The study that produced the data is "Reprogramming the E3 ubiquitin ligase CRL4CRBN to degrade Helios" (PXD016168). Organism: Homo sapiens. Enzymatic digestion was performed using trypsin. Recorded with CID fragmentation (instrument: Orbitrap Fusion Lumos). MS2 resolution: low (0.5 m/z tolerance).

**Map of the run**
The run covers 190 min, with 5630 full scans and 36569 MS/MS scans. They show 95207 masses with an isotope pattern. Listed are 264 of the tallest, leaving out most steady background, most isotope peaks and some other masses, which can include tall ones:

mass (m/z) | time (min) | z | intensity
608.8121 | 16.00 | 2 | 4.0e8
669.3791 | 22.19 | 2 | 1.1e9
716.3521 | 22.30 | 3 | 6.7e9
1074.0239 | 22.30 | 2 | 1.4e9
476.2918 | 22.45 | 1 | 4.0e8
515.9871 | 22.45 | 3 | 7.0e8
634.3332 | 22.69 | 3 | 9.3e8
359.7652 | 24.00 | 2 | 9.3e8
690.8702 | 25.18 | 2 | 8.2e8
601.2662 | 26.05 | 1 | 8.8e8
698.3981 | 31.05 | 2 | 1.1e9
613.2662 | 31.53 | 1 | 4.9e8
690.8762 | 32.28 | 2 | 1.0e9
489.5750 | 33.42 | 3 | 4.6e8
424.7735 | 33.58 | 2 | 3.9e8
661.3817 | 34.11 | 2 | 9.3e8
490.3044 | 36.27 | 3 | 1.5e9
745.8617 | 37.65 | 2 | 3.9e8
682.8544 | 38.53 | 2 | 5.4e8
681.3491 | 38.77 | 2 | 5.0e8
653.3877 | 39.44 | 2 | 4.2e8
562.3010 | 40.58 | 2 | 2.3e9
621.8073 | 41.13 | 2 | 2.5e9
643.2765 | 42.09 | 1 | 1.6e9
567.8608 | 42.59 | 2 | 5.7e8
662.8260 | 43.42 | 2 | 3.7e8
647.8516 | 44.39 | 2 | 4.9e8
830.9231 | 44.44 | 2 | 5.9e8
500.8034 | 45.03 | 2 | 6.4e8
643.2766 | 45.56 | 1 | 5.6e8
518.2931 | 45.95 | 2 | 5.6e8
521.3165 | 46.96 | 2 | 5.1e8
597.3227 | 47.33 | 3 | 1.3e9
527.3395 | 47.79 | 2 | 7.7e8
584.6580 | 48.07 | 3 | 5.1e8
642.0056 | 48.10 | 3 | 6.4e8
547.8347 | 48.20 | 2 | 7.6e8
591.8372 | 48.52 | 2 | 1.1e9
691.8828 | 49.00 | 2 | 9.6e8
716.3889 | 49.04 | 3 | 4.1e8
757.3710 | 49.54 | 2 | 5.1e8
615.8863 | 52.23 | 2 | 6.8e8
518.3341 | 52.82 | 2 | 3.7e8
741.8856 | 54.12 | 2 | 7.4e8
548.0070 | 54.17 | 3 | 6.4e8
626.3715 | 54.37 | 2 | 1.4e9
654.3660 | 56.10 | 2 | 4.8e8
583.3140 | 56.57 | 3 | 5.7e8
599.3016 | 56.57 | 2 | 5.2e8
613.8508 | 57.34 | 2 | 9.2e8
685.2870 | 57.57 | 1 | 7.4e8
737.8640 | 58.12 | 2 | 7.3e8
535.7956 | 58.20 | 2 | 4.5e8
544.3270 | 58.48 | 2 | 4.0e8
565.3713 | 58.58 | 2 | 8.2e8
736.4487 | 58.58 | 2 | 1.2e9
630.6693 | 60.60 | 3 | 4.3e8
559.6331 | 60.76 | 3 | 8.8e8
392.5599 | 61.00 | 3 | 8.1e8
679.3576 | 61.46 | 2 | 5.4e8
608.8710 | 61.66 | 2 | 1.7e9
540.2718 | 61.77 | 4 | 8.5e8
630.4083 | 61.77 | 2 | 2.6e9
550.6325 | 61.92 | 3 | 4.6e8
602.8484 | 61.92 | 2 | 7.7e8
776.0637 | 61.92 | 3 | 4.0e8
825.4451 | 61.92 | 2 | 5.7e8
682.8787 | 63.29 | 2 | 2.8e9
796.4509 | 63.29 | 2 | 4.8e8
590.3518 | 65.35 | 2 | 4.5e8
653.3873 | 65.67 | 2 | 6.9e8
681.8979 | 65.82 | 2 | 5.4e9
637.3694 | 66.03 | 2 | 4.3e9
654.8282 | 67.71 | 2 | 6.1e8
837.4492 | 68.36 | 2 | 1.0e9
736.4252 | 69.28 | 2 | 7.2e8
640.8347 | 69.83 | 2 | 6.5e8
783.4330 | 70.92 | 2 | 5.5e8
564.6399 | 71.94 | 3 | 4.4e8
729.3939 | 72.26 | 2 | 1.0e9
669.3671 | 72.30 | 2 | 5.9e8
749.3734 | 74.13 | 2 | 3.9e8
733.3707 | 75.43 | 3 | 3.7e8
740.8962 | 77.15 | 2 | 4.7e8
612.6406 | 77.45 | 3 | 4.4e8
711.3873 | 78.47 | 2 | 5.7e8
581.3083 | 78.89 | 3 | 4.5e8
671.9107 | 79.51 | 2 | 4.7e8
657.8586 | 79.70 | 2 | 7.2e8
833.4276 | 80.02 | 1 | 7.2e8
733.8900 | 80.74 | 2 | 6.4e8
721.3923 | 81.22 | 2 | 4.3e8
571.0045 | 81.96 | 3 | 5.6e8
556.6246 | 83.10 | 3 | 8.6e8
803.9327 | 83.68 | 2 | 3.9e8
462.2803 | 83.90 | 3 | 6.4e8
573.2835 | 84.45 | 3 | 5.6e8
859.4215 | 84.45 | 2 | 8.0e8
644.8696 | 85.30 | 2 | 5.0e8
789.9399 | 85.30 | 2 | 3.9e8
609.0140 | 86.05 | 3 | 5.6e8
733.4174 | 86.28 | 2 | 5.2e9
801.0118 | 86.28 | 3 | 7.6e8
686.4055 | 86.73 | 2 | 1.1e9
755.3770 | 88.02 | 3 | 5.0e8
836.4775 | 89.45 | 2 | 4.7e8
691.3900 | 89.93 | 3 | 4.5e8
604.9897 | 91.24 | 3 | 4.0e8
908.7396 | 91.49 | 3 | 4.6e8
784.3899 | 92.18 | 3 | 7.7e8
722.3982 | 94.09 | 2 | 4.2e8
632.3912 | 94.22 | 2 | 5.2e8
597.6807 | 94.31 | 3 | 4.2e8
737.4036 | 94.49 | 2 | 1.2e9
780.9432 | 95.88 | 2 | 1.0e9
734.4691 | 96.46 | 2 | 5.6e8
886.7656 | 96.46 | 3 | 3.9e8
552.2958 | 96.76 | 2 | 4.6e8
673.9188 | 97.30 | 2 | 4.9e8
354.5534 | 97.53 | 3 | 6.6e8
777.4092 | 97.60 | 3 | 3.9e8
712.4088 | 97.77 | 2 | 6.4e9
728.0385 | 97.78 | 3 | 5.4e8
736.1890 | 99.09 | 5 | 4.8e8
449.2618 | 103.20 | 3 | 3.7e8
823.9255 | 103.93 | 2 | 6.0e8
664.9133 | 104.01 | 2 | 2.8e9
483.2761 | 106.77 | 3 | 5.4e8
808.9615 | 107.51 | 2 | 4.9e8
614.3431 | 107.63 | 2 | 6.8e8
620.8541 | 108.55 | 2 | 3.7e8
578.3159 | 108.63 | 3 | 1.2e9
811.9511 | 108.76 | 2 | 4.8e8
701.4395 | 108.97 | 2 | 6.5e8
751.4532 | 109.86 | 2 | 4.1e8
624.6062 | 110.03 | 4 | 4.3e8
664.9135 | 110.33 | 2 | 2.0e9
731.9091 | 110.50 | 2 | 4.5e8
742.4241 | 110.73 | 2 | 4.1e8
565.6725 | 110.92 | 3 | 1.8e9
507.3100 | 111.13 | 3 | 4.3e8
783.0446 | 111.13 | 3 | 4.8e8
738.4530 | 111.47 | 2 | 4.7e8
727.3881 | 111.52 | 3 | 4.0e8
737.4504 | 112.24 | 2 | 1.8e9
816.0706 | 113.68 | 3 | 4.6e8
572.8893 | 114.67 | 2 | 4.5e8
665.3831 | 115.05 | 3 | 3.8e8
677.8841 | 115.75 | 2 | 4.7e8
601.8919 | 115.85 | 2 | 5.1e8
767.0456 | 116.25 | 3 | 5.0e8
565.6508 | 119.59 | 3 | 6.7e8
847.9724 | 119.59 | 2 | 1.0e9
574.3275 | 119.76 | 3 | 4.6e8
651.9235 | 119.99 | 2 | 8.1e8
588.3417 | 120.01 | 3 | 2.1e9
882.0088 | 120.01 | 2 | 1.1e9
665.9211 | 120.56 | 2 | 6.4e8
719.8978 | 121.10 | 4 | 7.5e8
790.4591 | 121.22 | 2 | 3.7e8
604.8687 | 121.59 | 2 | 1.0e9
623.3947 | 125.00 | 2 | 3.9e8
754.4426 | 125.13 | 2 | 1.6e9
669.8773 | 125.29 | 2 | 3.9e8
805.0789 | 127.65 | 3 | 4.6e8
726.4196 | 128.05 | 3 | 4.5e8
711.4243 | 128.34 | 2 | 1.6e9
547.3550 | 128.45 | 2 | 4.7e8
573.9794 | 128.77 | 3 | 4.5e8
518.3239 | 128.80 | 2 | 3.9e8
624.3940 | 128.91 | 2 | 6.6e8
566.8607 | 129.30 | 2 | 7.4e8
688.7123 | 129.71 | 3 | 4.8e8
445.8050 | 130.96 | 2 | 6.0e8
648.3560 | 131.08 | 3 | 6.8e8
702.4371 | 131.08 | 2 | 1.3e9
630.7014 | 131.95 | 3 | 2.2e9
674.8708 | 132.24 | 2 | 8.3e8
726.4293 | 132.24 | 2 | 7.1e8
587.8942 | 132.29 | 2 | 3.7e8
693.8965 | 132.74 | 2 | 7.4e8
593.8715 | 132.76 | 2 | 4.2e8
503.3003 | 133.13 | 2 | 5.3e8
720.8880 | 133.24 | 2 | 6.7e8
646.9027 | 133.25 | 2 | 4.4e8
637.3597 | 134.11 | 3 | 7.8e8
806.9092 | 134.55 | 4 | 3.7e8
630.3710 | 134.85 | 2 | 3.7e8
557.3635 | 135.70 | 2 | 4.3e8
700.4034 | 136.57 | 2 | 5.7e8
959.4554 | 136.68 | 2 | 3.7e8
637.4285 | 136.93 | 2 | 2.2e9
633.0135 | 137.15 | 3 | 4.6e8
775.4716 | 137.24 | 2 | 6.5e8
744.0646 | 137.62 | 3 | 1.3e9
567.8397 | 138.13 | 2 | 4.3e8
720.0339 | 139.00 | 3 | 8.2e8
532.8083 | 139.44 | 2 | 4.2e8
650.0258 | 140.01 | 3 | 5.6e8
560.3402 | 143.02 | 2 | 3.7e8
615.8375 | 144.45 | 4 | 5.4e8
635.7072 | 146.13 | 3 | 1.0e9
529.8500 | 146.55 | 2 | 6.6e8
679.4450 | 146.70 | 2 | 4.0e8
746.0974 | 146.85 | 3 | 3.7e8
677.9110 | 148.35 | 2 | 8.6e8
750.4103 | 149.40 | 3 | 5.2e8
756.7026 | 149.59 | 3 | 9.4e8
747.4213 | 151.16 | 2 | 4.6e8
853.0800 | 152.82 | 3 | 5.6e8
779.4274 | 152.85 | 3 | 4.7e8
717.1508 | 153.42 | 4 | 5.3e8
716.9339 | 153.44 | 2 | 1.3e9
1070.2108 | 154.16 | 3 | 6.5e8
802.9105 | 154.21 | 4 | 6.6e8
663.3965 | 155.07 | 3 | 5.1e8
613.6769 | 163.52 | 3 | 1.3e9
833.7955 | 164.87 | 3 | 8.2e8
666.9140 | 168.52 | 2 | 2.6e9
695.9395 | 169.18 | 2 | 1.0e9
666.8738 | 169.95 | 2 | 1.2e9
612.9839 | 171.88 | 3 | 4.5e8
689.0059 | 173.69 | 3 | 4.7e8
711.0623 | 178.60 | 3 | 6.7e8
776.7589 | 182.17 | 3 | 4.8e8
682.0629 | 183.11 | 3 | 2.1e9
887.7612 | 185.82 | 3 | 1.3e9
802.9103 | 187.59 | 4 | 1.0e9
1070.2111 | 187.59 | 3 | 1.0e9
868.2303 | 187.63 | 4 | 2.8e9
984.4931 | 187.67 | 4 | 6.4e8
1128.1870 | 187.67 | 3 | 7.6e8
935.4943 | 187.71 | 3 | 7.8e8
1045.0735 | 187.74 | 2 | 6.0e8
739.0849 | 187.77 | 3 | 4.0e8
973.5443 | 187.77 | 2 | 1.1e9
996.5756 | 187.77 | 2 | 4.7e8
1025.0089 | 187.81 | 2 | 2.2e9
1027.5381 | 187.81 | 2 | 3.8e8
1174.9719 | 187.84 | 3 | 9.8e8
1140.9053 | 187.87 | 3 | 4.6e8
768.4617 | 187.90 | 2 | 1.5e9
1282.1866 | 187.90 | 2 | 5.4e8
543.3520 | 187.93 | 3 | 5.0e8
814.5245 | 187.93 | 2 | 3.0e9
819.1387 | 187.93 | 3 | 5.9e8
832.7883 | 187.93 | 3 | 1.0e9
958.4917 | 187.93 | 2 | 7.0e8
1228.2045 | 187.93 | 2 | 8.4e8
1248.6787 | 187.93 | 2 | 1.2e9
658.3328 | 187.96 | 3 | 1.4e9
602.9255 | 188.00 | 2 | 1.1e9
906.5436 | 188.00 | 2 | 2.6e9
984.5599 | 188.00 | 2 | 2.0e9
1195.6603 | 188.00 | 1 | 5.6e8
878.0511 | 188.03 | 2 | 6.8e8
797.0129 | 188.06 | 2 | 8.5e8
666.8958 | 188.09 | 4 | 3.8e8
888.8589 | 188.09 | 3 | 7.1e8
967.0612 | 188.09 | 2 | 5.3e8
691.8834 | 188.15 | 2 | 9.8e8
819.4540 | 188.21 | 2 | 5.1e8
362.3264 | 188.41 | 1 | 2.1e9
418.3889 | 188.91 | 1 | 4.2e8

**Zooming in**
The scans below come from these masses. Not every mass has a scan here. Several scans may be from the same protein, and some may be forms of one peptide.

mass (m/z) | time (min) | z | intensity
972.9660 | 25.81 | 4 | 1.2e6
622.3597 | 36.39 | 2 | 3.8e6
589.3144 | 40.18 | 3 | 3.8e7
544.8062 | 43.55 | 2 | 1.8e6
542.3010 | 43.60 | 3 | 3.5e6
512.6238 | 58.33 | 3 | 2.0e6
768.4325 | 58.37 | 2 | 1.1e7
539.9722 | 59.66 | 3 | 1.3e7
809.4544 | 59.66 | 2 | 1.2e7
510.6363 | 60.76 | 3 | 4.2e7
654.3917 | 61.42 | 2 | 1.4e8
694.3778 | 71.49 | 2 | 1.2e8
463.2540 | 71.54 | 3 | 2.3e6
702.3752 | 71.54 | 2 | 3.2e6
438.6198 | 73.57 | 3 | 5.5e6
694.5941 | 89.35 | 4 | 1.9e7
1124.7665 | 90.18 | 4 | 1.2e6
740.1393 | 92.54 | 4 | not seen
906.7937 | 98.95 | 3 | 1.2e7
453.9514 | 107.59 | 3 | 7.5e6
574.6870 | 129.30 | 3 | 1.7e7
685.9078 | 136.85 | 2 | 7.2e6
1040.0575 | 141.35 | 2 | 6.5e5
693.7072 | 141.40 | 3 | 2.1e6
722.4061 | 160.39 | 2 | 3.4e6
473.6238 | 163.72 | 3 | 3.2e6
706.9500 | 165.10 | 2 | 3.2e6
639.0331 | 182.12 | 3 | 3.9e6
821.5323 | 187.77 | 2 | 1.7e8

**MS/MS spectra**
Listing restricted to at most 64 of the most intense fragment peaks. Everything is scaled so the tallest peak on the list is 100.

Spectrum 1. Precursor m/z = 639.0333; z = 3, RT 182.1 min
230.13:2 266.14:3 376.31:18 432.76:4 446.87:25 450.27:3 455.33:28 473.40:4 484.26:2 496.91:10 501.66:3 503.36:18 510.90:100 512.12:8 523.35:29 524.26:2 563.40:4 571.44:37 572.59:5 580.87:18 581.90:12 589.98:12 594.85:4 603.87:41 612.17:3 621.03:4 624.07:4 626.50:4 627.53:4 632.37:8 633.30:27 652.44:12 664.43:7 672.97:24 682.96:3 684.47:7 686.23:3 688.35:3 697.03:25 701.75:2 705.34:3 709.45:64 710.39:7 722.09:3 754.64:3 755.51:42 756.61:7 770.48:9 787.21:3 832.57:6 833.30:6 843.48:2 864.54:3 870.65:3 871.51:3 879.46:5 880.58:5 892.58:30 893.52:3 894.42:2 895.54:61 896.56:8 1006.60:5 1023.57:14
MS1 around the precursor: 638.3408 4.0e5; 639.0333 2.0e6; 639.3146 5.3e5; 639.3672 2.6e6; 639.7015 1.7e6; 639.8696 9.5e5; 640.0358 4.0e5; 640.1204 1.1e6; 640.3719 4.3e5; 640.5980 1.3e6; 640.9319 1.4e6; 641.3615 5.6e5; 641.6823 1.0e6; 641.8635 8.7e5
Assignment: [TMT6plex]-ILDLAHQWGEFK[TMT6plex] (99%)
Protein: Branched-chain-amino-acid aminotransferase, cytosolic (BCAT1, P54687)
Peak assignments:
  510.90 b7++
  709.45 y4
  895.54 y5
  755.51 b5
  603.87 b8++
  571.44 b3
  892.58 b6
  523.35 y2
  633.30 prec-H2O+++
  446.87 b6++
  697.03 b10++
  672.97 y9++
  503.36 y6-H2O++
  580.87 y7++
  376.31 y1
  1023.57 y6
  652.44 y3
  770.48 b11++
  896.56 y5 M+1
  632.37 b9++
  710.39 y4 M+1
  756.61 b5 M+1
  684.47 b4
  572.59 b3 M+1
  893.52 b6 M+1
  524.26 y2 M+1

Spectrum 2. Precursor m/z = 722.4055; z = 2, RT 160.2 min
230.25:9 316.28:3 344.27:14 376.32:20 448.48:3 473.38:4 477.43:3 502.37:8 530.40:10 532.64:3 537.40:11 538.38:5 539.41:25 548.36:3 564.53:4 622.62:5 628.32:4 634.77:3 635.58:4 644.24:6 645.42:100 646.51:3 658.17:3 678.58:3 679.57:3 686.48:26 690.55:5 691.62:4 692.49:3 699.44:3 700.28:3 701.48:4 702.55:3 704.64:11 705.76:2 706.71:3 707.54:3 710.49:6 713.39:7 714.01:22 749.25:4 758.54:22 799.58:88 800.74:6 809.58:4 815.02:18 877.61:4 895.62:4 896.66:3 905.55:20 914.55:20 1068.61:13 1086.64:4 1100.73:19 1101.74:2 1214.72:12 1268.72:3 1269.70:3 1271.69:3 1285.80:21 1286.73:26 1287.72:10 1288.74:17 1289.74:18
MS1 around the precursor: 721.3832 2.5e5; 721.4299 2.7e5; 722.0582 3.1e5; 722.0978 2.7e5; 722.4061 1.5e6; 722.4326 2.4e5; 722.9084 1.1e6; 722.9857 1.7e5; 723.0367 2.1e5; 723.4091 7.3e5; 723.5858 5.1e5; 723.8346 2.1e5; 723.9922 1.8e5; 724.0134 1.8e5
Assignment: [TMT6plex]-NWDLFYK[TMT6plex] (99%)
Protein: tRNA N(3)-cytidine methyltransferase METTL6 (METTL6, Q8TCB7)
Peak assignments:
  645.42 b3
  799.58 y4
  686.48 y3
  539.41 y2
  758.54 b4
  914.55 y5
  376.32 y1
  905.55 b5
  1100.73 y6
  344.27 b1
  1068.61 b6
  530.40 b2
  502.37 a2
  800.74 y4 M+1
  877.61 a5
  628.32 b3-NH3
  646.51 b3 M+1
  316.28 a1
  1101.74 y6 M+1

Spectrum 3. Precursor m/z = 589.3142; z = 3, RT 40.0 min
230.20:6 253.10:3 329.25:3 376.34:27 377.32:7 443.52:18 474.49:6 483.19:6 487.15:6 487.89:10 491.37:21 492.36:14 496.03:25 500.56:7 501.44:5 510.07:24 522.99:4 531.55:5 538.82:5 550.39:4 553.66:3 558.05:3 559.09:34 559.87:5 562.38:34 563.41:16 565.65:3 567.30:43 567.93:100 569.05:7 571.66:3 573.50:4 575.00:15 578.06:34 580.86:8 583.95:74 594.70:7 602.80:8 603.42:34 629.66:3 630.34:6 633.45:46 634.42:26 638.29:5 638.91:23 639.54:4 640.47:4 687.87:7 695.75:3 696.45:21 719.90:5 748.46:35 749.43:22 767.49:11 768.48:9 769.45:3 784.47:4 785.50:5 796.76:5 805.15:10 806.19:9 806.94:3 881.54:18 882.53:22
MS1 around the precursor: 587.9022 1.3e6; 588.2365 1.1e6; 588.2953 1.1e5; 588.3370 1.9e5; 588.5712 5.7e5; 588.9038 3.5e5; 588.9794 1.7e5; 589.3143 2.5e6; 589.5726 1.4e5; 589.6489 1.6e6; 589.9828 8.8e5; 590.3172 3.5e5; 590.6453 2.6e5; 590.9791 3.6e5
Assignment: [TMT6plex]-VYFQNHDAADK[TMT6plex] (99%)
Protein: Heterogeneous nuclear ribonucleoprotein A0 (HNRNPA0, Q13151)
Peak assignments:
  633.45 y4
  567.30 b7++
  748.46 y5
  562.38 y3
  376.34 y1
  510.07 b6++
  491.37 y2
  443.52 y6++
  881.54 b5
  563.41 y3 M+1
  767.49 b4
  602.80 b8++
  377.32 y1 M+1
  639.54 b3
  329.25 b1

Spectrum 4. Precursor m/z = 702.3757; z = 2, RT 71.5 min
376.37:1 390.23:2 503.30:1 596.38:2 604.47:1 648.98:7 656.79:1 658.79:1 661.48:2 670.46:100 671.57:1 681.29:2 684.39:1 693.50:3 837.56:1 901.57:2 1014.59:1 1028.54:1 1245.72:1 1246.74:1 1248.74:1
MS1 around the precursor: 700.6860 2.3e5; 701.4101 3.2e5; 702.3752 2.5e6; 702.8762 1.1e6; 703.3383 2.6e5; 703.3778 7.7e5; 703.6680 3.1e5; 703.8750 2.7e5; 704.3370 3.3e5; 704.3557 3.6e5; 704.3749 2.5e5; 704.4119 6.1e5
Assignment: [TMT6plex]-C[Carbamidomethyl]ISAM[Oxidation]GYK[TMT6plex] (90%)
Protein: Leupaxin (LPXN, O60711)
Peak assignments:
  693.50 prec-H2O++
  390.23 b1
  596.38 y3
  376.37 y1
  503.30 b2
  1028.54 b7

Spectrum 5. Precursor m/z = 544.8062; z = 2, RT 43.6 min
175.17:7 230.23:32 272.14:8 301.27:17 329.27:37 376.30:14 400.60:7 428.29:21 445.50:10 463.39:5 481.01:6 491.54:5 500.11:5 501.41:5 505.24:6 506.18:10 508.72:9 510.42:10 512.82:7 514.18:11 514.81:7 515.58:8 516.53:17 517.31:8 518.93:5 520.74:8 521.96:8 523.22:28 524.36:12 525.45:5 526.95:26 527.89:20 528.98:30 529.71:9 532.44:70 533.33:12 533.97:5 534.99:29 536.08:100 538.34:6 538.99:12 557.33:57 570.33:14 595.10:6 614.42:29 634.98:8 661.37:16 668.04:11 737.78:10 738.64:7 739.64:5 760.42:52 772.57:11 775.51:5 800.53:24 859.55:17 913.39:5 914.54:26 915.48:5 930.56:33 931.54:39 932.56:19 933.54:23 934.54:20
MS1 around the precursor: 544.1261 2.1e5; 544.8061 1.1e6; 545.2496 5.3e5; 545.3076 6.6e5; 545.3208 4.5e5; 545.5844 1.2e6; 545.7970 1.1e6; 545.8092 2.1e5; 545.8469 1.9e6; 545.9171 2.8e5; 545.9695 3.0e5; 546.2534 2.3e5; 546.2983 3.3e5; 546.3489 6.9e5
Assignment: [TMT6plex]-VVEGWNR (99%)
Protein: Centrobin (CNTROB, Q8N137)
Peak assignments:
  536.08 prec-H2O++
  532.44 y4
  557.33 b3
  760.42 y6
  329.27 b1
  614.42 b4
  914.54 b6
  800.53 b5
  428.29 b2
  301.27 a1
  661.37 y5
  533.33 y4 M+1
  272.14 y2-NH3
  175.17 y1
  915.48 b6 M+1

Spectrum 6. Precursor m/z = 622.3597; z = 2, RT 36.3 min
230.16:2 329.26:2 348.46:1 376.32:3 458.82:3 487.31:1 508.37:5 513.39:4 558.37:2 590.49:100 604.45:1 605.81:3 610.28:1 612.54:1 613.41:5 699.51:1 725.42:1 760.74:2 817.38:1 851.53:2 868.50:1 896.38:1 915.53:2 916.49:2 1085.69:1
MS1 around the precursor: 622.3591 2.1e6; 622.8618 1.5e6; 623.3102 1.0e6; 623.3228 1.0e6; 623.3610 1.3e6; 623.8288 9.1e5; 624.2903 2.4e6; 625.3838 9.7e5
Assignment: [TMT6plex]-VSAAM[Oxidation]YK[TMT6plex] (90%)
Protein: Cytoplasmic FMR1-interacting protein 1 (CYFIP1, Q7L576)
Peak assignments:
  613.41 prec-H2O++
  376.32 y1
  915.53 y6
  329.26 b1
  558.37 b4
  868.50 b6
  487.31 b3

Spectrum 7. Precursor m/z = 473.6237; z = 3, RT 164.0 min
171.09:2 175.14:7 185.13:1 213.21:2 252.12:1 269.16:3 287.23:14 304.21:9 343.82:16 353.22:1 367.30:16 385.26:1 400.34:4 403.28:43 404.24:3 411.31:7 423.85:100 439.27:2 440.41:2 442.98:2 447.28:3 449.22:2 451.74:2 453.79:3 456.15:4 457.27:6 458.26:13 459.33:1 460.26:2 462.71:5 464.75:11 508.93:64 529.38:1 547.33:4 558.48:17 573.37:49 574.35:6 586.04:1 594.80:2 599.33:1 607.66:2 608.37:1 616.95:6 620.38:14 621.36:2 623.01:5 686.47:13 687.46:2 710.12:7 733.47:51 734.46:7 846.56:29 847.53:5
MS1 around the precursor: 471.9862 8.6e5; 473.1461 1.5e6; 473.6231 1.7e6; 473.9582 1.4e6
Assignment: [TMT6plex]-VYGAILVAVER (99%)
Protein: TAF6-like RNA polymerase II p300/CBP-associated factor-associated factor 65 kDa subunit 6L (TAF6L, Q9Y6J9)
Peak assignments:
  423.85 b6++
  508.93 b8++
  733.47 b5
  573.37 y5
  403.28 y3
  846.56 b6
  558.48 b9++
  367.30 b5++
  343.82 y6++
  620.38 b4
  287.23 y5++
  686.47 y6
  304.21 y2
  734.46 b5 M+1
  175.14 y1
  574.35 y5 M+1
  457.27 y4-NH3
  847.53 b6 M+1
  623.01 b10++
  400.34 y7++
  404.24 y3 M+1
  621.36 b4 M+1
  687.46 y6 M+1

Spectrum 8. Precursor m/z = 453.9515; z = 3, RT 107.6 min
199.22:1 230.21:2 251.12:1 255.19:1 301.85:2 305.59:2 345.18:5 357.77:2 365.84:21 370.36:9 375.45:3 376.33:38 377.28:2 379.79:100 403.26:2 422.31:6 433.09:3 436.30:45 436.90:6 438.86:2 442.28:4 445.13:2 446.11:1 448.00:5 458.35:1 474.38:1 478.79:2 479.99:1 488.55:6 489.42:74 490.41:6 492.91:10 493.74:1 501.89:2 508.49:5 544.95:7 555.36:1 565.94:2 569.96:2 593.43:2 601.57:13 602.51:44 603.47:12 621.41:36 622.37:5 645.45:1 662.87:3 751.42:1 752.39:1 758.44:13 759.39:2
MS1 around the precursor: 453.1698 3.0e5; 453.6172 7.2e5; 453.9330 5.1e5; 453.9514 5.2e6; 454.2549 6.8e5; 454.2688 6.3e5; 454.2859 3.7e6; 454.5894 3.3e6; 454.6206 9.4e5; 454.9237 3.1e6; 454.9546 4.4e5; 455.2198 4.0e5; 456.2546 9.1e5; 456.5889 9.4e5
Assignment: [TMT6plex]-DLYHLLK[TMT6plex] (80%); alternatively [TMT6plex]-DLYHLIK[TMT6plex] (10%); alternatively [TMT6plex]-DIYHLLK[TMT6plex] (10%)
Mass alone cannot separate the I and L versions.
Protein: Small ribosomal subunit protein uS15 (RPS13, P62277) (or a close relative)
Peak assignments (best match):
  379.79 b4++
  489.42 y2
  436.30 b5++
  602.51 y3
  376.33 y1
  621.41 b3
  758.44 b4
  603.47 y3 M+1
  492.91 b6++
  370.36 y4++
  490.41 y2 M+1
  345.18 b1
  508.49 y6++
  622.37 b3 M+1
  759.39 b4 M+1
  377.28 y1 M+1

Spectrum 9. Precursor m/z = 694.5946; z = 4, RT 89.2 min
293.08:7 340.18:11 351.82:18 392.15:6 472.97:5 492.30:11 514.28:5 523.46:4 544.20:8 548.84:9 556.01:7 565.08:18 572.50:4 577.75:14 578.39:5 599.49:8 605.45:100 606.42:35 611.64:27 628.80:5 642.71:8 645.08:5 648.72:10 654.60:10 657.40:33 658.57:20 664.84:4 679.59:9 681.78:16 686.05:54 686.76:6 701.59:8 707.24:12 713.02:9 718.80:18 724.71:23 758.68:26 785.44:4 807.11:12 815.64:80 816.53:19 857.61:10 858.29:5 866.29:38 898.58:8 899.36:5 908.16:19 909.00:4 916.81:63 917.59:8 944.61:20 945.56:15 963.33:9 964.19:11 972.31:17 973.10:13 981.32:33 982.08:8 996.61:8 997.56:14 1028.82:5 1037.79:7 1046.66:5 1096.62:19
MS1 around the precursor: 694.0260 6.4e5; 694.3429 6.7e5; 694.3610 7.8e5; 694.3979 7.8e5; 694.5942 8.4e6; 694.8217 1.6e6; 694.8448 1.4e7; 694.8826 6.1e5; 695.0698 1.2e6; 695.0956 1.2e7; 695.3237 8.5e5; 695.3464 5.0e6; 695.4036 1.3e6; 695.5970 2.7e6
Assignment: [TMT6plex]-DFLPLETTNNNNNHHQPGAWAR (99%)
Protein: Terminal nucleotidyltransferase 4B (TENT4B, Q8NDF8)
Peak assignments:
  605.45 b3
  815.64 y14++ or b5
  916.81 y16++
  866.29 y15++
  606.42 b3 M+1
  981.32 y17++
  657.40 y6
  611.64 y16+++
  758.68 y13++ or b18+++
  724.71 y19+++
  944.61 b6
  945.56 b6 M+1
  707.24 b16+++
  492.30 b2
  654.60 y17+++
  701.59 y12++
  544.20 y14+++
  1037.79 y18++
  785.44 y7

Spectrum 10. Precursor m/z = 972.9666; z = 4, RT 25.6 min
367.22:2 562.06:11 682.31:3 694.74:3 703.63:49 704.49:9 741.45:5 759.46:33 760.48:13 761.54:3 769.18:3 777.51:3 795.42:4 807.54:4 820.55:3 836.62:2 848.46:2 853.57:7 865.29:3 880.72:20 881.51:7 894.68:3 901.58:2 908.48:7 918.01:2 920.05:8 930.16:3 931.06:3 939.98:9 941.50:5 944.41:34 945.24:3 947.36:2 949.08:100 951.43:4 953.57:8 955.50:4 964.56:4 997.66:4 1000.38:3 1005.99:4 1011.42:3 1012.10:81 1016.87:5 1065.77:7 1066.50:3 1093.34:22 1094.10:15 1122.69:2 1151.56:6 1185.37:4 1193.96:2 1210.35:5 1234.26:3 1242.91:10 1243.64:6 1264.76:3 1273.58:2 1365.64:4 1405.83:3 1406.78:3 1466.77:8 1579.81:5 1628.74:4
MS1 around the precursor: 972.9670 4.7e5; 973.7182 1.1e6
Assignment: [TMT6plex]-AGSSASSPPSASSS[Phospho]PHPSAAVPAADPADSASGSSNK[TMT6plex]R (35%); alternatively [TMT6plex]-AGSSASS[Phospho]PPSASSSPHPSAAVPAADPADSASGSSNK[TMT6plex]R (15%); alternatively [TMT6plex]-AGSSASSPPS[Phospho]ASSSPHPSAAVPAADPADSASGSSNK[TMT6plex]R (10%); alternatively [TMT6plex]-AGSSASSPPSAS[Phospho]SSPHPSAAVPAADPADSASGSSNK[TMT6plex]R (10%)
These differ only in where the modification sits.
Protein: Terminal nucleotidyltransferase 4B (TENT4B, Q8NDF8), if the peptide is right
Peak assignments (best match):
  703.63 y12++
  759.46 b7-H2O
  1093.34 y21++
  880.72 y16++
  760.48 b7-H2O M+1
  562.06 y9++
  1242.91 b25++
  953.57 b9-H2O
  1210.35 y23++
  964.56 y7
  930.16 y17++
  820.55 y5
  777.51 b7
  1405.83 y12
  367.22 y4++
  1122.69 y9
  901.58 b17++

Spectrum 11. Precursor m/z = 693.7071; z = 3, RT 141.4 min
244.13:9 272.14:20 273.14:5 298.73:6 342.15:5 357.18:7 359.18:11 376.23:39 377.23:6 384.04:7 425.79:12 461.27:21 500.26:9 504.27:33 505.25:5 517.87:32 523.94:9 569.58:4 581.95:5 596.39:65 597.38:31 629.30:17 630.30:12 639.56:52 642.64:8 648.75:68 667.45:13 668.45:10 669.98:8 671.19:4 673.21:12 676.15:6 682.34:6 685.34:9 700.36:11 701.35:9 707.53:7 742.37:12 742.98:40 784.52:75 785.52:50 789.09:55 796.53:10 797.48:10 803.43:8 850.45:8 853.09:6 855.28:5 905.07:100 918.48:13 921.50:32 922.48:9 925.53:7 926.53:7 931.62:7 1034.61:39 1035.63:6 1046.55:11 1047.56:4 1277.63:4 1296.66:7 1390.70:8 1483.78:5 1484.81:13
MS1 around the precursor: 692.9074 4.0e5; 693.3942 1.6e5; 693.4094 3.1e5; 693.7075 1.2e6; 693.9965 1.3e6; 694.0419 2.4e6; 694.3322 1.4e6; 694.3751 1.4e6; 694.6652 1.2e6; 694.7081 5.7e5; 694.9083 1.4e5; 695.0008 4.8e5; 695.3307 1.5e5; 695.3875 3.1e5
Assignment: [TMT6plex]-SGPLTVPSWEEAPQVPR (99%)
Protein: Centrobin (CNTROB, Q8N137)
Peak assignments:
  784.52 b6
  648.75 y11++
  596.39 y5
  639.56 y11-H2O++
  597.38 y5 M+1
  272.14 y2
  667.45 y6
  742.37 b12++
  796.53 y7
  685.34 b5
  642.64 b10++
  925.53 y8
  298.73 y5++
  855.28 b14++
  1483.78 b12
  1277.63 y11-H2O

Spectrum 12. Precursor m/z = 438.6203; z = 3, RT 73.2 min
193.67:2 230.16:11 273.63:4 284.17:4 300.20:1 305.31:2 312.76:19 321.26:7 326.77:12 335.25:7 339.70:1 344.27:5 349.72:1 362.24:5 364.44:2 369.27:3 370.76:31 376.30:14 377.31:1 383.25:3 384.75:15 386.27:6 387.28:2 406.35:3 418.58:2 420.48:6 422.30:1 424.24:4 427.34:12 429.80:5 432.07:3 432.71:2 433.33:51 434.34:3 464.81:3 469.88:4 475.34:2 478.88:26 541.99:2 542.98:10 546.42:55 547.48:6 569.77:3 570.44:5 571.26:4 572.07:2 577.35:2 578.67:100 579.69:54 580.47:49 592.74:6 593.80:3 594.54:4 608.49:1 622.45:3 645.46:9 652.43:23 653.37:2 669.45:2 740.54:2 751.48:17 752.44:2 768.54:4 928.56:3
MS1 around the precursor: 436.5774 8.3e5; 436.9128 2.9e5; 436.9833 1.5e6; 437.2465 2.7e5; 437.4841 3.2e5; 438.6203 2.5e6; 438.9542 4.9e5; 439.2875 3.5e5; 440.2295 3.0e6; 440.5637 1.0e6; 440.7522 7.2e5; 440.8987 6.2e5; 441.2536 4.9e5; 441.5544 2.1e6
Assignment: [TMT6plex]-RPWVLGK[TMT6plex] (99%)
Protein: RB1-inducible coiled-coil protein 1 (RB1CC1, Q8TDY2)
Peak assignments:
  546.42 y3
  433.33 y2
  652.43 b3-NH3
  751.48 b4-NH3
  384.75 b4++
  376.30 y1
  645.46 y4
  335.25 b3++
  386.27 b1
  547.48 y3 M+1
  469.88 b6++
  768.54 b4
  928.56 y6
  434.34 y2 M+1
  464.81 y6++
  669.45 b3
  653.37 b3-NH3 M+1
  752.44 b4-NH3 M+1
  377.31 y1 M+1

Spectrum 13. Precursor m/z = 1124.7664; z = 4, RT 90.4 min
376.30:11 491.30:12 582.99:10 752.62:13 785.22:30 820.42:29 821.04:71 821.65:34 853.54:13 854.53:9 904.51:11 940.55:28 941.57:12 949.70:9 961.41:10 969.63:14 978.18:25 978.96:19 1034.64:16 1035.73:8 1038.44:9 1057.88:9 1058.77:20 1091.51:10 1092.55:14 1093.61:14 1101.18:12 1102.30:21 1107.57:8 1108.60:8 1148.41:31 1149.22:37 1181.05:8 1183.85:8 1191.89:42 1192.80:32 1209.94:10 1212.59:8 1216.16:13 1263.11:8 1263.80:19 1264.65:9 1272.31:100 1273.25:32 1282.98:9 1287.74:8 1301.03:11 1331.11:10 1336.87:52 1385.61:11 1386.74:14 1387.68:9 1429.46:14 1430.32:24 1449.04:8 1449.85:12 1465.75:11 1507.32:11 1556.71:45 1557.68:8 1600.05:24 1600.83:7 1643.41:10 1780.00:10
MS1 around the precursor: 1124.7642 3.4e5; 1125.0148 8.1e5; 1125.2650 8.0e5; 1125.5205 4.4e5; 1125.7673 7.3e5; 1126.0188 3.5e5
Assignment: [TMT6plex]-SPEASHTGPAFQEAPC[Carbamidomethyl]GNNLSC[Carbamidomethyl]PQEDVSSSGQSTNFDK[TMT6plex] (99%)
Protein: Little elongation complex subunit 1 (ICE1, Q9Y2F5)
Peak assignments:
  1272.31 y21++
  1191.89 b21++
  1149.22 y19-H2O++
  1148.41 b20++
  785.22 b13++
  820.42 b6-H2O or b14++
  940.55 y6
  1034.64 b18++
  1429.46 y24++
  1386.74 y11
  752.62 y4
  853.54 y5
  491.30 y2
  941.57 y6 M+1
  376.30 y1
  1301.03 y22++
  1091.51 b19++
  582.99 b10++
  1387.68 y11 M+1
  854.53 y5 M+1
  1107.57 y8-H2O
  1212.59 y9
  1449.04 b25++

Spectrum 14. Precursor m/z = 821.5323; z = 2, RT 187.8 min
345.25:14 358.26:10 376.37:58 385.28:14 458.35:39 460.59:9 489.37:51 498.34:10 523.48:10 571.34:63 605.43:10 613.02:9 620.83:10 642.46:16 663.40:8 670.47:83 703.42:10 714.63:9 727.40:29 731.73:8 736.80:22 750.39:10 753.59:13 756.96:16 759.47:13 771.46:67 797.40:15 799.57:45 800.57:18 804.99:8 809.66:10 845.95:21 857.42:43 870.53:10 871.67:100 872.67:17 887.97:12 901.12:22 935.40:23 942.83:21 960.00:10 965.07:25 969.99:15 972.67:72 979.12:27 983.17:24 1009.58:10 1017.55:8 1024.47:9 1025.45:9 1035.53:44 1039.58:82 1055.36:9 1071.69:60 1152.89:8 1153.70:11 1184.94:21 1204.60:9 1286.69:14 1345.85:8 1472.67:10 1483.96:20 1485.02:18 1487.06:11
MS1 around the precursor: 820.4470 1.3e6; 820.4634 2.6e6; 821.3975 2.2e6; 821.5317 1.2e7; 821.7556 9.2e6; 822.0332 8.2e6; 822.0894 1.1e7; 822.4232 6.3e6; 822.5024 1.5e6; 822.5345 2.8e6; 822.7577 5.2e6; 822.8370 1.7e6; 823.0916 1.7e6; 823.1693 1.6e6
Assignment: [TMT6plex]-DLIVTPATILK[TMT6plex] (99%)
Protein: Branched-chain-amino-acid aminotransferase, cytosolic (BCAT1, P54687)
Peak assignments:
  871.67 y6
  670.47 b4
  972.67 y7
  771.46 b5
  571.34 b3
  1071.69 y8
  376.37 y1
  489.37 y2
  458.35 b2
  1184.94 y9
  872.67 y6 M+1
  642.46 a4
  345.25 b1
  753.59 b5-H2O
  1153.70 b9
  703.42 y4
  358.26 y1-H2O

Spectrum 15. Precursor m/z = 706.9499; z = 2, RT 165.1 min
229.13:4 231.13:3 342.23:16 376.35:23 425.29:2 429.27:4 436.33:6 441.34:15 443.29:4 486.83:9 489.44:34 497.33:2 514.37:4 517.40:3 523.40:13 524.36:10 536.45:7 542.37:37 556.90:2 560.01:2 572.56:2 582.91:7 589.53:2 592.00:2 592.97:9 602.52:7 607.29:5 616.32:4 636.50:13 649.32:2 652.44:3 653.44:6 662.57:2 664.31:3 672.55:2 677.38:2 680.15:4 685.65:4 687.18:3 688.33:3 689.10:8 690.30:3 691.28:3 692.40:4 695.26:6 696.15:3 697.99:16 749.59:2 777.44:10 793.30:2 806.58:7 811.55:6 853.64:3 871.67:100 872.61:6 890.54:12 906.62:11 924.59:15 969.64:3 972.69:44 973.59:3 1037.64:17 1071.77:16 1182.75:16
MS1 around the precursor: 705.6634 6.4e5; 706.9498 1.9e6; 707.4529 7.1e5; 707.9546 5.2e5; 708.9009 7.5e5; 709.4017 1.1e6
Relative to scan 14, this peptide measures about 229.16 Da lighter. The peaks in common include that scan's y1, y2, y6, y7 and y8. Shifted by that mass: scan 14's b2 to 229.13, b3 to 342.23, b4 to 441.34, b5 to 542.37, b9 to 924.59.
Assignment: DLIVTPATILK[TMT6plex] (99%)
Protein: Branched-chain-amino-acid aminotransferase, cytosolic (BCAT1, P54687)
Peak assignments:
  871.67 y6
  972.69 y7
  542.37 b5
  489.44 y2
  376.35 y1
  1037.64 b10
  342.23 b3
  1071.77 y8
  697.99 prec-H2O++
  924.59 b9
  441.34 b4
  906.62 b9-H2O
  592.97 y9++
  486.83 y7++
  536.45 y8++
  602.52 y3
  811.55 b8
  436.33 y6++
  872.61 y6 M+1
  229.13 b2
  514.37 a5
  692.40 b7-H2O
  853.64 y6-H2O
  973.59 y7 M+1

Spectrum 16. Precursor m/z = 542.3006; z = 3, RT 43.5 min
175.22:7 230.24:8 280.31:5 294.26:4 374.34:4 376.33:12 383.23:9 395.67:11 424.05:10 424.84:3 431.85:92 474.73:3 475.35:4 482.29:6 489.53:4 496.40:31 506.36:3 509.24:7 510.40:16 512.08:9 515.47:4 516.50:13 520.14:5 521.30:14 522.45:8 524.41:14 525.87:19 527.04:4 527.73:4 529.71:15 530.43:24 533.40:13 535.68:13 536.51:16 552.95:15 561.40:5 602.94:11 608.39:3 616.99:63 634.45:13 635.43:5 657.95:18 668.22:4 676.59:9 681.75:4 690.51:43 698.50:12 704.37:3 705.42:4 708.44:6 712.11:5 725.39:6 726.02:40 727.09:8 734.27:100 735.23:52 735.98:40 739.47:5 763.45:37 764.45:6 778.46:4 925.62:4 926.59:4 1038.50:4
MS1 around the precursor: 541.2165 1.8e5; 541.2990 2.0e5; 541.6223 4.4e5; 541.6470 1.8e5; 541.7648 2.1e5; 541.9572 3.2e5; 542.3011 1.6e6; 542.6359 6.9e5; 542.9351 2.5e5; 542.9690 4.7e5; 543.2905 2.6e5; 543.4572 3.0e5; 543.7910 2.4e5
Assignment: [TMT6plex]-K[TMT6plex]C[Carbamidomethyl]DELQFAR (99%)
Protein: Little elongation complex subunit 1 (ICE1, Q9Y2F5)
Peak assignments:
  431.85 b3++
  616.99 b6++
  690.51 b7++
  726.02 b8++
  763.45 y6
  496.40 b4++
  536.51 prec-H2O+++
  552.95 b5++
  521.30 y4
  634.45 y5
  376.33 y3-NH3
  175.22 y1
  764.45 y6 M+1
  635.43 y5 M+1
  1038.50 y8
  294.26 b1++

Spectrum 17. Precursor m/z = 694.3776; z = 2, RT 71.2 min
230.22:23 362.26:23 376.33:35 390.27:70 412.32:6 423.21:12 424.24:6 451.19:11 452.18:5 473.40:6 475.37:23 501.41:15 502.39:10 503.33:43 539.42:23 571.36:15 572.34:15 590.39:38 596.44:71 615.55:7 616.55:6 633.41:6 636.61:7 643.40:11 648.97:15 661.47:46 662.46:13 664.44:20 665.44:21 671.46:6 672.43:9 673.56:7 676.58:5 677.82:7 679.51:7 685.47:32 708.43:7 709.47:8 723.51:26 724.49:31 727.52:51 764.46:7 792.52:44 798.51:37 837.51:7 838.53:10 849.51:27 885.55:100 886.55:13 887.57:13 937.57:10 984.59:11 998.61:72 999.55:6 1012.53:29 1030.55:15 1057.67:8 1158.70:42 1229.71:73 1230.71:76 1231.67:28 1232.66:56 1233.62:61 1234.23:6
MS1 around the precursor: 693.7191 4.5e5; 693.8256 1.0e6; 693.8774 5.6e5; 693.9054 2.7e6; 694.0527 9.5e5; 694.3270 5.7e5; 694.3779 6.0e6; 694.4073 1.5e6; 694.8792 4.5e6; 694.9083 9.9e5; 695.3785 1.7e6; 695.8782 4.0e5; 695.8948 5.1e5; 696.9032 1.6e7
Relative to scan 4, this peptide measures about 16.00 Da lighter. Recurring here: scan 4's b1, b2, y1 and y3. Shifted by that mass: that scan's b7 to 1012.53.
Assignment: [TMT6plex]-C[Carbamidomethyl]ISAMGYK[TMT6plex] (99%)
Protein: Leupaxin (LPXN, O60711)
Peak assignments:
  885.55 y6
  998.61 y7
  596.44 y3
  390.27 b1
  727.52 y4
  661.47 b4
  792.52 b5
  503.33 b2
  590.39 b3
  798.51 y5
  376.33 y1
  685.47 prec-H2O++
  1012.53 b7
  849.51 b6
  362.26 a1
  539.42 y2
  475.37 a2
  572.34 b3-H2O
  662.46 b4 M+1
  886.55 y6 M+1
  643.40 b4-H2O
  984.59 a7
  709.47 y4-H2O
  764.46 a5
  999.55 y7 M+1
  633.41 a4

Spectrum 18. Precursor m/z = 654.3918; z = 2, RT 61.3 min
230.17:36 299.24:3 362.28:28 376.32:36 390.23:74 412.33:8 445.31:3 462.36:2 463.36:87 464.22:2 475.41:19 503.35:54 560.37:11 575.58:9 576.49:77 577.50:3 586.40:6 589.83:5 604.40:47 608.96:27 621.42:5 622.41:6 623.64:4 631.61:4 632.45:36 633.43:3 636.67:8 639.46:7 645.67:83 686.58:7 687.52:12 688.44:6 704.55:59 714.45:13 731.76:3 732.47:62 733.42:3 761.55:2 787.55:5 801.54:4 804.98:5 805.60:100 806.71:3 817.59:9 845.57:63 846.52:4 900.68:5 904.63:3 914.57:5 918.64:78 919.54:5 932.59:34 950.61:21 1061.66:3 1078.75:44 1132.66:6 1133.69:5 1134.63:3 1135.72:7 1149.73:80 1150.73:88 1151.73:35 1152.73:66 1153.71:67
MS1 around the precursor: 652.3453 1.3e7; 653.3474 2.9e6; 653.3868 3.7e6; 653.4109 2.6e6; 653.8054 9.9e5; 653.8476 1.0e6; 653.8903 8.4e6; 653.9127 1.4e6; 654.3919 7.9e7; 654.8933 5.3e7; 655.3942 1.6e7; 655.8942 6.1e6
Assignment: [TMT6plex]-C[Carbamidomethyl]LTQLSK[TMT6plex] (99%)
Protein: Leupaxin (LPXN, O60711)
Peak assignments:
  805.60 y5
  463.36 y2
  645.67 prec-H2O++
  918.64 y6
  576.49 y3
  390.23 b1
  845.57 b5
  732.47 b4
  704.55 y4
  503.35 b2
  604.40 b3
  376.32 y1
  932.59 b6
  362.28 a1
  475.41 a2
  714.45 b4-H2O
  687.52 y4-NH3
  817.59 a5
  686.58 y4-H2O
  586.40 b3-H2O
  688.44 y4-NH3 M+1
  919.54 y6 M+1
  787.55 y5-H2O
  914.57 b6-H2O
  900.68 y6-H2O
  846.52 b5 M+1
  806.71 y5 M+1
  904.63 a6
  577.50 y3 M+1
  445.31 y2-H2O
  733.42 b4 M+1
  464.22 y2 M+1

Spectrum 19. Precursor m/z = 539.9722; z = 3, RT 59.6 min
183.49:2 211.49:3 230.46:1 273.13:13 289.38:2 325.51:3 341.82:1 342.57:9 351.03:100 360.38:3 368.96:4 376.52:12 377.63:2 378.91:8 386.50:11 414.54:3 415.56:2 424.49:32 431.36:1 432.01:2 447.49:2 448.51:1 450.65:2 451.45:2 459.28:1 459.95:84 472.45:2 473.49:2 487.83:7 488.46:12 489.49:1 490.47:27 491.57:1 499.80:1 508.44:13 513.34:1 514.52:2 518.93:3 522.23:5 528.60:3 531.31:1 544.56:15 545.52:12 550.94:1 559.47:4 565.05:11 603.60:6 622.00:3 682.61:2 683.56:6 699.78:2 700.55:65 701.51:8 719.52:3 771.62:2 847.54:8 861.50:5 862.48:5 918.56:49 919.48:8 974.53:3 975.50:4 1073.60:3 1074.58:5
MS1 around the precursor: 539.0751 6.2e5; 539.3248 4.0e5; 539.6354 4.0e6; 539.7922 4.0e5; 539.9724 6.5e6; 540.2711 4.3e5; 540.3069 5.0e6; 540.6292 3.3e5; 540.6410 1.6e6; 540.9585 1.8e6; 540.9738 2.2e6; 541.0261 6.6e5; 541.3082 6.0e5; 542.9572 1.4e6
Assignment: [TMT6plex]-ELSC[Carbamidomethyl]QAPLNK[TMT6plex] (99%)
Protein: Ubinuclein-1 (UBN1, Q9NPG3)
Peak assignments:
  351.03 y4++
  459.95 b6++
  700.55 y4
  918.56 b6
  424.49 b5++
  490.47 y2
  508.44 b7++
  376.52 y1
  565.05 b8++ or y8-H2O++
  386.50 y5++
  847.54 b5
  919.48 b6 M+1
  603.60 y3
  683.56 y4-NH3
  559.47 b3
  719.52 b4
  771.62 y5
  377.63 y1 M+1
  491.57 y2 M+1

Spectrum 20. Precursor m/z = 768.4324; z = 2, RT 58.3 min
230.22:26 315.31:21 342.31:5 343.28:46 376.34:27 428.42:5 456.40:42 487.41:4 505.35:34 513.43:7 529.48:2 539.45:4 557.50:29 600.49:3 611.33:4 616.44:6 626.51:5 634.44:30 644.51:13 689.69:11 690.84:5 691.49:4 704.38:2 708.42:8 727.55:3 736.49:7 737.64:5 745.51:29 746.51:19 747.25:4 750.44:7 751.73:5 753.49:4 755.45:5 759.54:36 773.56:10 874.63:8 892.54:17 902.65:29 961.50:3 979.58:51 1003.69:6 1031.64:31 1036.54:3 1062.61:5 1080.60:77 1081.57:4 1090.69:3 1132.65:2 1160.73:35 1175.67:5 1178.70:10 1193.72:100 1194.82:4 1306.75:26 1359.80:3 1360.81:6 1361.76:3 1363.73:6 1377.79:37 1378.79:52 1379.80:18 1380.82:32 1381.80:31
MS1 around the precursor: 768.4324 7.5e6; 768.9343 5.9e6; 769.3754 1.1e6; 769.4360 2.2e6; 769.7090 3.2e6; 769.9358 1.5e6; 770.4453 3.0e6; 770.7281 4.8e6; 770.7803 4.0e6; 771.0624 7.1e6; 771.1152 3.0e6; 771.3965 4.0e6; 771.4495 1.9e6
Assignment: [TMT6plex]-ILTSEEEEK[TMT6plex] (99%)
Protein: tRNA N(3)-cytidine methyltransferase METTL6 (METTL6, Q8TCB7)
Peak assignments:
  1193.72 y8
  1080.60 y7
  979.58 y6
  343.28 b1
  456.40 b2
  759.54 prec-H2O++
  1160.73 b8
  505.35 y2
  1031.64 b7
  634.44 y3
  745.51 y4-H2O or a5
  557.50 b3
  902.65 b6
  376.34 y1
  315.31 a1
  892.54 y5
  644.51 b4
  773.56 b5
  874.63 a6
  1003.69 a7
  1175.67 y8-H2O
  428.42 a2
  626.51 b4-H2O
  755.45 b5-H2O
  1062.61 y7-H2O
  539.45 b3-H2O
  1194.82 y8 M+1
  1081.57 y7 M+1
  487.41 y2-H2O
  961.50 y6-H2O
  529.48 a3
  1132.65 a8

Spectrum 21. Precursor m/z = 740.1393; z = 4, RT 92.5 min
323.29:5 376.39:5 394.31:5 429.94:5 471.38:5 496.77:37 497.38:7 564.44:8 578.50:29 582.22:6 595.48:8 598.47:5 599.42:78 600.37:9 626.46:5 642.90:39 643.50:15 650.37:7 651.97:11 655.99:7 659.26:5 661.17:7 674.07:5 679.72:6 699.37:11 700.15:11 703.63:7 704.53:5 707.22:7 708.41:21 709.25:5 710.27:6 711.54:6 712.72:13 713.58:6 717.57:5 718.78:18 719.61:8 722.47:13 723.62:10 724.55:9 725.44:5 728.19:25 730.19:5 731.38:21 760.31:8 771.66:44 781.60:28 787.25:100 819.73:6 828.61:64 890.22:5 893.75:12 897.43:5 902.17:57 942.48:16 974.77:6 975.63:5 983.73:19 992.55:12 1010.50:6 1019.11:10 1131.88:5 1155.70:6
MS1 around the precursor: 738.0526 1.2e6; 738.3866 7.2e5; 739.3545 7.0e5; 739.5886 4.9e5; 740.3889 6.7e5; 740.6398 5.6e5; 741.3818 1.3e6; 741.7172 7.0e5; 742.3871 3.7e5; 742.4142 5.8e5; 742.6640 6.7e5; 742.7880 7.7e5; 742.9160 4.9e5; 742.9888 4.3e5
Assignment: [TMT6plex]-GLAQPPQAYFNGSLPPQTVGHQAHGR (90%)
Protein: mRNA-decapping enzyme 1B (DCP1B, Q8IZD4)
Peak assignments:
  787.25 y22+++
  599.42 b4
  828.61 y16++
  902.17 y17++
  771.66 y15++
  642.90 y12++
  496.77 b8++
  578.50 b9++
  983.73 y18++
  722.47 y20+++
  992.55 b8
  651.97 b10++
  699.37 y13++
  1019.11 y19++
  600.37 b4 M+1
  1155.70 b9
  471.38 b3

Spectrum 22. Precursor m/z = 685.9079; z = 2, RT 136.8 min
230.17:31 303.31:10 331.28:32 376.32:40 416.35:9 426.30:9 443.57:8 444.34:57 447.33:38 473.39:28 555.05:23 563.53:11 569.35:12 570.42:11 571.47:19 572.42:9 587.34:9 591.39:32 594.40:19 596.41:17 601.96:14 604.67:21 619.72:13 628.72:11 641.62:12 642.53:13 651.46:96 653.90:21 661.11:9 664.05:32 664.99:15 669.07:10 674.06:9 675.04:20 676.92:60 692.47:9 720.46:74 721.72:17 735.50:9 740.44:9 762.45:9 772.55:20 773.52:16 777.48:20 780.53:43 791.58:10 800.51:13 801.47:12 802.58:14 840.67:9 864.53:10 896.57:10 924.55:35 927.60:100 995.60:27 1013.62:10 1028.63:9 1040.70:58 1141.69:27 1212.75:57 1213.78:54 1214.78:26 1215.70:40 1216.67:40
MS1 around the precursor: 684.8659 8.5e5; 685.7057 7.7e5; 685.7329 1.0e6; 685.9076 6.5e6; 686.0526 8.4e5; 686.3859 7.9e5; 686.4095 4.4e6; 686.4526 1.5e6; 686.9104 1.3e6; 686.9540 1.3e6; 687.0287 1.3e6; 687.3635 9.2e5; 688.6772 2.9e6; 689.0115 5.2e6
Assignment: [TMT6plex]-TIFEGFAK[TMT6plex] (99%)
Protein: Centrosomal protein of 104 kDa (CEP104, O60308)
Peak assignments:
  927.60 y6
  651.46 y4
  720.46 b4
  676.92 prec-H2O++
  1040.70 y7
  444.34 b2
  780.53 y5
  376.32 y1
  447.33 y2
  924.55 b6
  331.28 b1
  591.39 b3
  995.60 b7
  777.48 b5
  594.40 y3
  563.53 a3
  303.31 a1
  896.57 a6
  416.35 a2
  692.47 a4
  426.30 b2-H2O
  762.45 y5-H2O

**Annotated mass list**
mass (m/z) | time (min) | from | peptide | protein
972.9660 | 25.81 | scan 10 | [TMT6plex]-AGSSASSPPSASSS[Phospho]PHPSAAVPAADPADSASGSSNK[TMT6plex]R (only a guess) | TENT4B, if the peptide is right
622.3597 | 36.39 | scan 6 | [TMT6plex]-VSAAM[Oxidation]YK[TMT6plex] | CYFIP1
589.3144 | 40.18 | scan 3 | [TMT6plex]-VYFQNHDAADK[TMT6plex] | HNRNPA0
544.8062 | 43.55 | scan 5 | [TMT6plex]-VVEGWNR | CNTROB
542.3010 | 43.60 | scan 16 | [TMT6plex]-K[TMT6plex]C[Carbamidomethyl]DELQFAR | ICE1
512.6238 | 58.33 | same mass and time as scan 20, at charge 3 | [TMT6plex]-ILTSEEEEK[TMT6plex] | METTL6
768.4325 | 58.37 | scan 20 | [TMT6plex]-ILTSEEEEK[TMT6plex] | METTL6
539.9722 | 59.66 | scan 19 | [TMT6plex]-ELSC[Carbamidomethyl]QAPLNK[TMT6plex] | UBN1
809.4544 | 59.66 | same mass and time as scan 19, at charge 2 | [TMT6plex]-ELSC[Carbamidomethyl]QAPLNK[TMT6plex] | UBN1
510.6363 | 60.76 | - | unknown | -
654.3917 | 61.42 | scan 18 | [TMT6plex]-C[Carbamidomethyl]LTQLSK[TMT6plex] | LPXN
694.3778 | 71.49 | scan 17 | [TMT6plex]-C[Carbamidomethyl]ISAMGYK[TMT6plex] | LPXN
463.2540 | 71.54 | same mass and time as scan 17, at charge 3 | [TMT6plex]-C[Carbamidomethyl]ISAMGYK[TMT6plex] | LPXN
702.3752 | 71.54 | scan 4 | [TMT6plex]-C[Carbamidomethyl]ISAM[Oxidation]GYK[TMT6plex] | LPXN
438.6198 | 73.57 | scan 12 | [TMT6plex]-RPWVLGK[TMT6plex] | RB1CC1
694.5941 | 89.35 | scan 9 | [TMT6plex]-DFLPLETTNNNNNHHQPGAWAR | TENT4B
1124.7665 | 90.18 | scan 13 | [TMT6plex]-SPEASHTGPAFQEAPC[Carbamidomethyl]GNNLSC[Carbamidomethyl]PQEDVSSSGQSTNFDK[TMT6plex] | ICE1
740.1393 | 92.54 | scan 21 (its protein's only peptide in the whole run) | [TMT6plex]-GLAQPPQAYFNGSLPPQTVGHQAHGR | DCP1B (rests on one peptide)
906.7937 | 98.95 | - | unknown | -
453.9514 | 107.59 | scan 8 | [TMT6plex]-DLYHLLK[TMT6plex] (I or L uncertain) | RPS13 (or a close relative)
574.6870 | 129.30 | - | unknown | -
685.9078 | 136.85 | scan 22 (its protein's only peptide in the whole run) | [TMT6plex]-TIFEGFAK[TMT6plex] | CEP104 (rests on one peptide)
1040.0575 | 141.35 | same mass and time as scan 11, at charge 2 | [TMT6plex]-SGPLTVPSWEEAPQVPR | CNTROB
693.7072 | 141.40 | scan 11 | [TMT6plex]-SGPLTVPSWEEAPQVPR | CNTROB
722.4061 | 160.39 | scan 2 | [TMT6plex]-NWDLFYK[TMT6plex] | METTL6
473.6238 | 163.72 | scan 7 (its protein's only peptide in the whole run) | [TMT6plex]-VYGAILVAVER | TAF6L (rests on one peptide)
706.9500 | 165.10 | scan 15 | DLIVTPATILK[TMT6plex] | BCAT1
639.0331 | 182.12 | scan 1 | [TMT6plex]-ILDLAHQWGEFK[TMT6plex] | BCAT1
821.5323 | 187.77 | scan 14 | [TMT6plex]-DLIVTPATILK[TMT6plex] | BCAT1

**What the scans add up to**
- Scans 1, 14 and 15: 2 peptides of Branched-chain-amino-acid aminotransferase, cytosolic (BCAT1, P54687). These scans cover residues 29-39 and 294-305 of its 386 residues.
- Scans 2 and 20: 2 peptides of tRNA N(3)-cytidine methyltransferase METTL6 (METTL6, Q8TCB7). These scans cover residues 13-21 and 44-50 of its 284 residues.
- Scans 4, 17 and 18: 2 peptides of Leupaxin (LPXN, O60711). These scans cover residues 340-347 and 358-364 of its 386 residues.
- Scans 5 and 11: 2 peptides of Centrobin (CNTROB, Q8N137). These scans cover residues 242-248 and 736-752 of its 903 residues.
- Scans 13 and 16: 2 peptides of Little elongation complex subunit 1 (ICE1, Q9Y2F5). These scans cover residues 57-65 and 1470-1507 of its 2266 residues.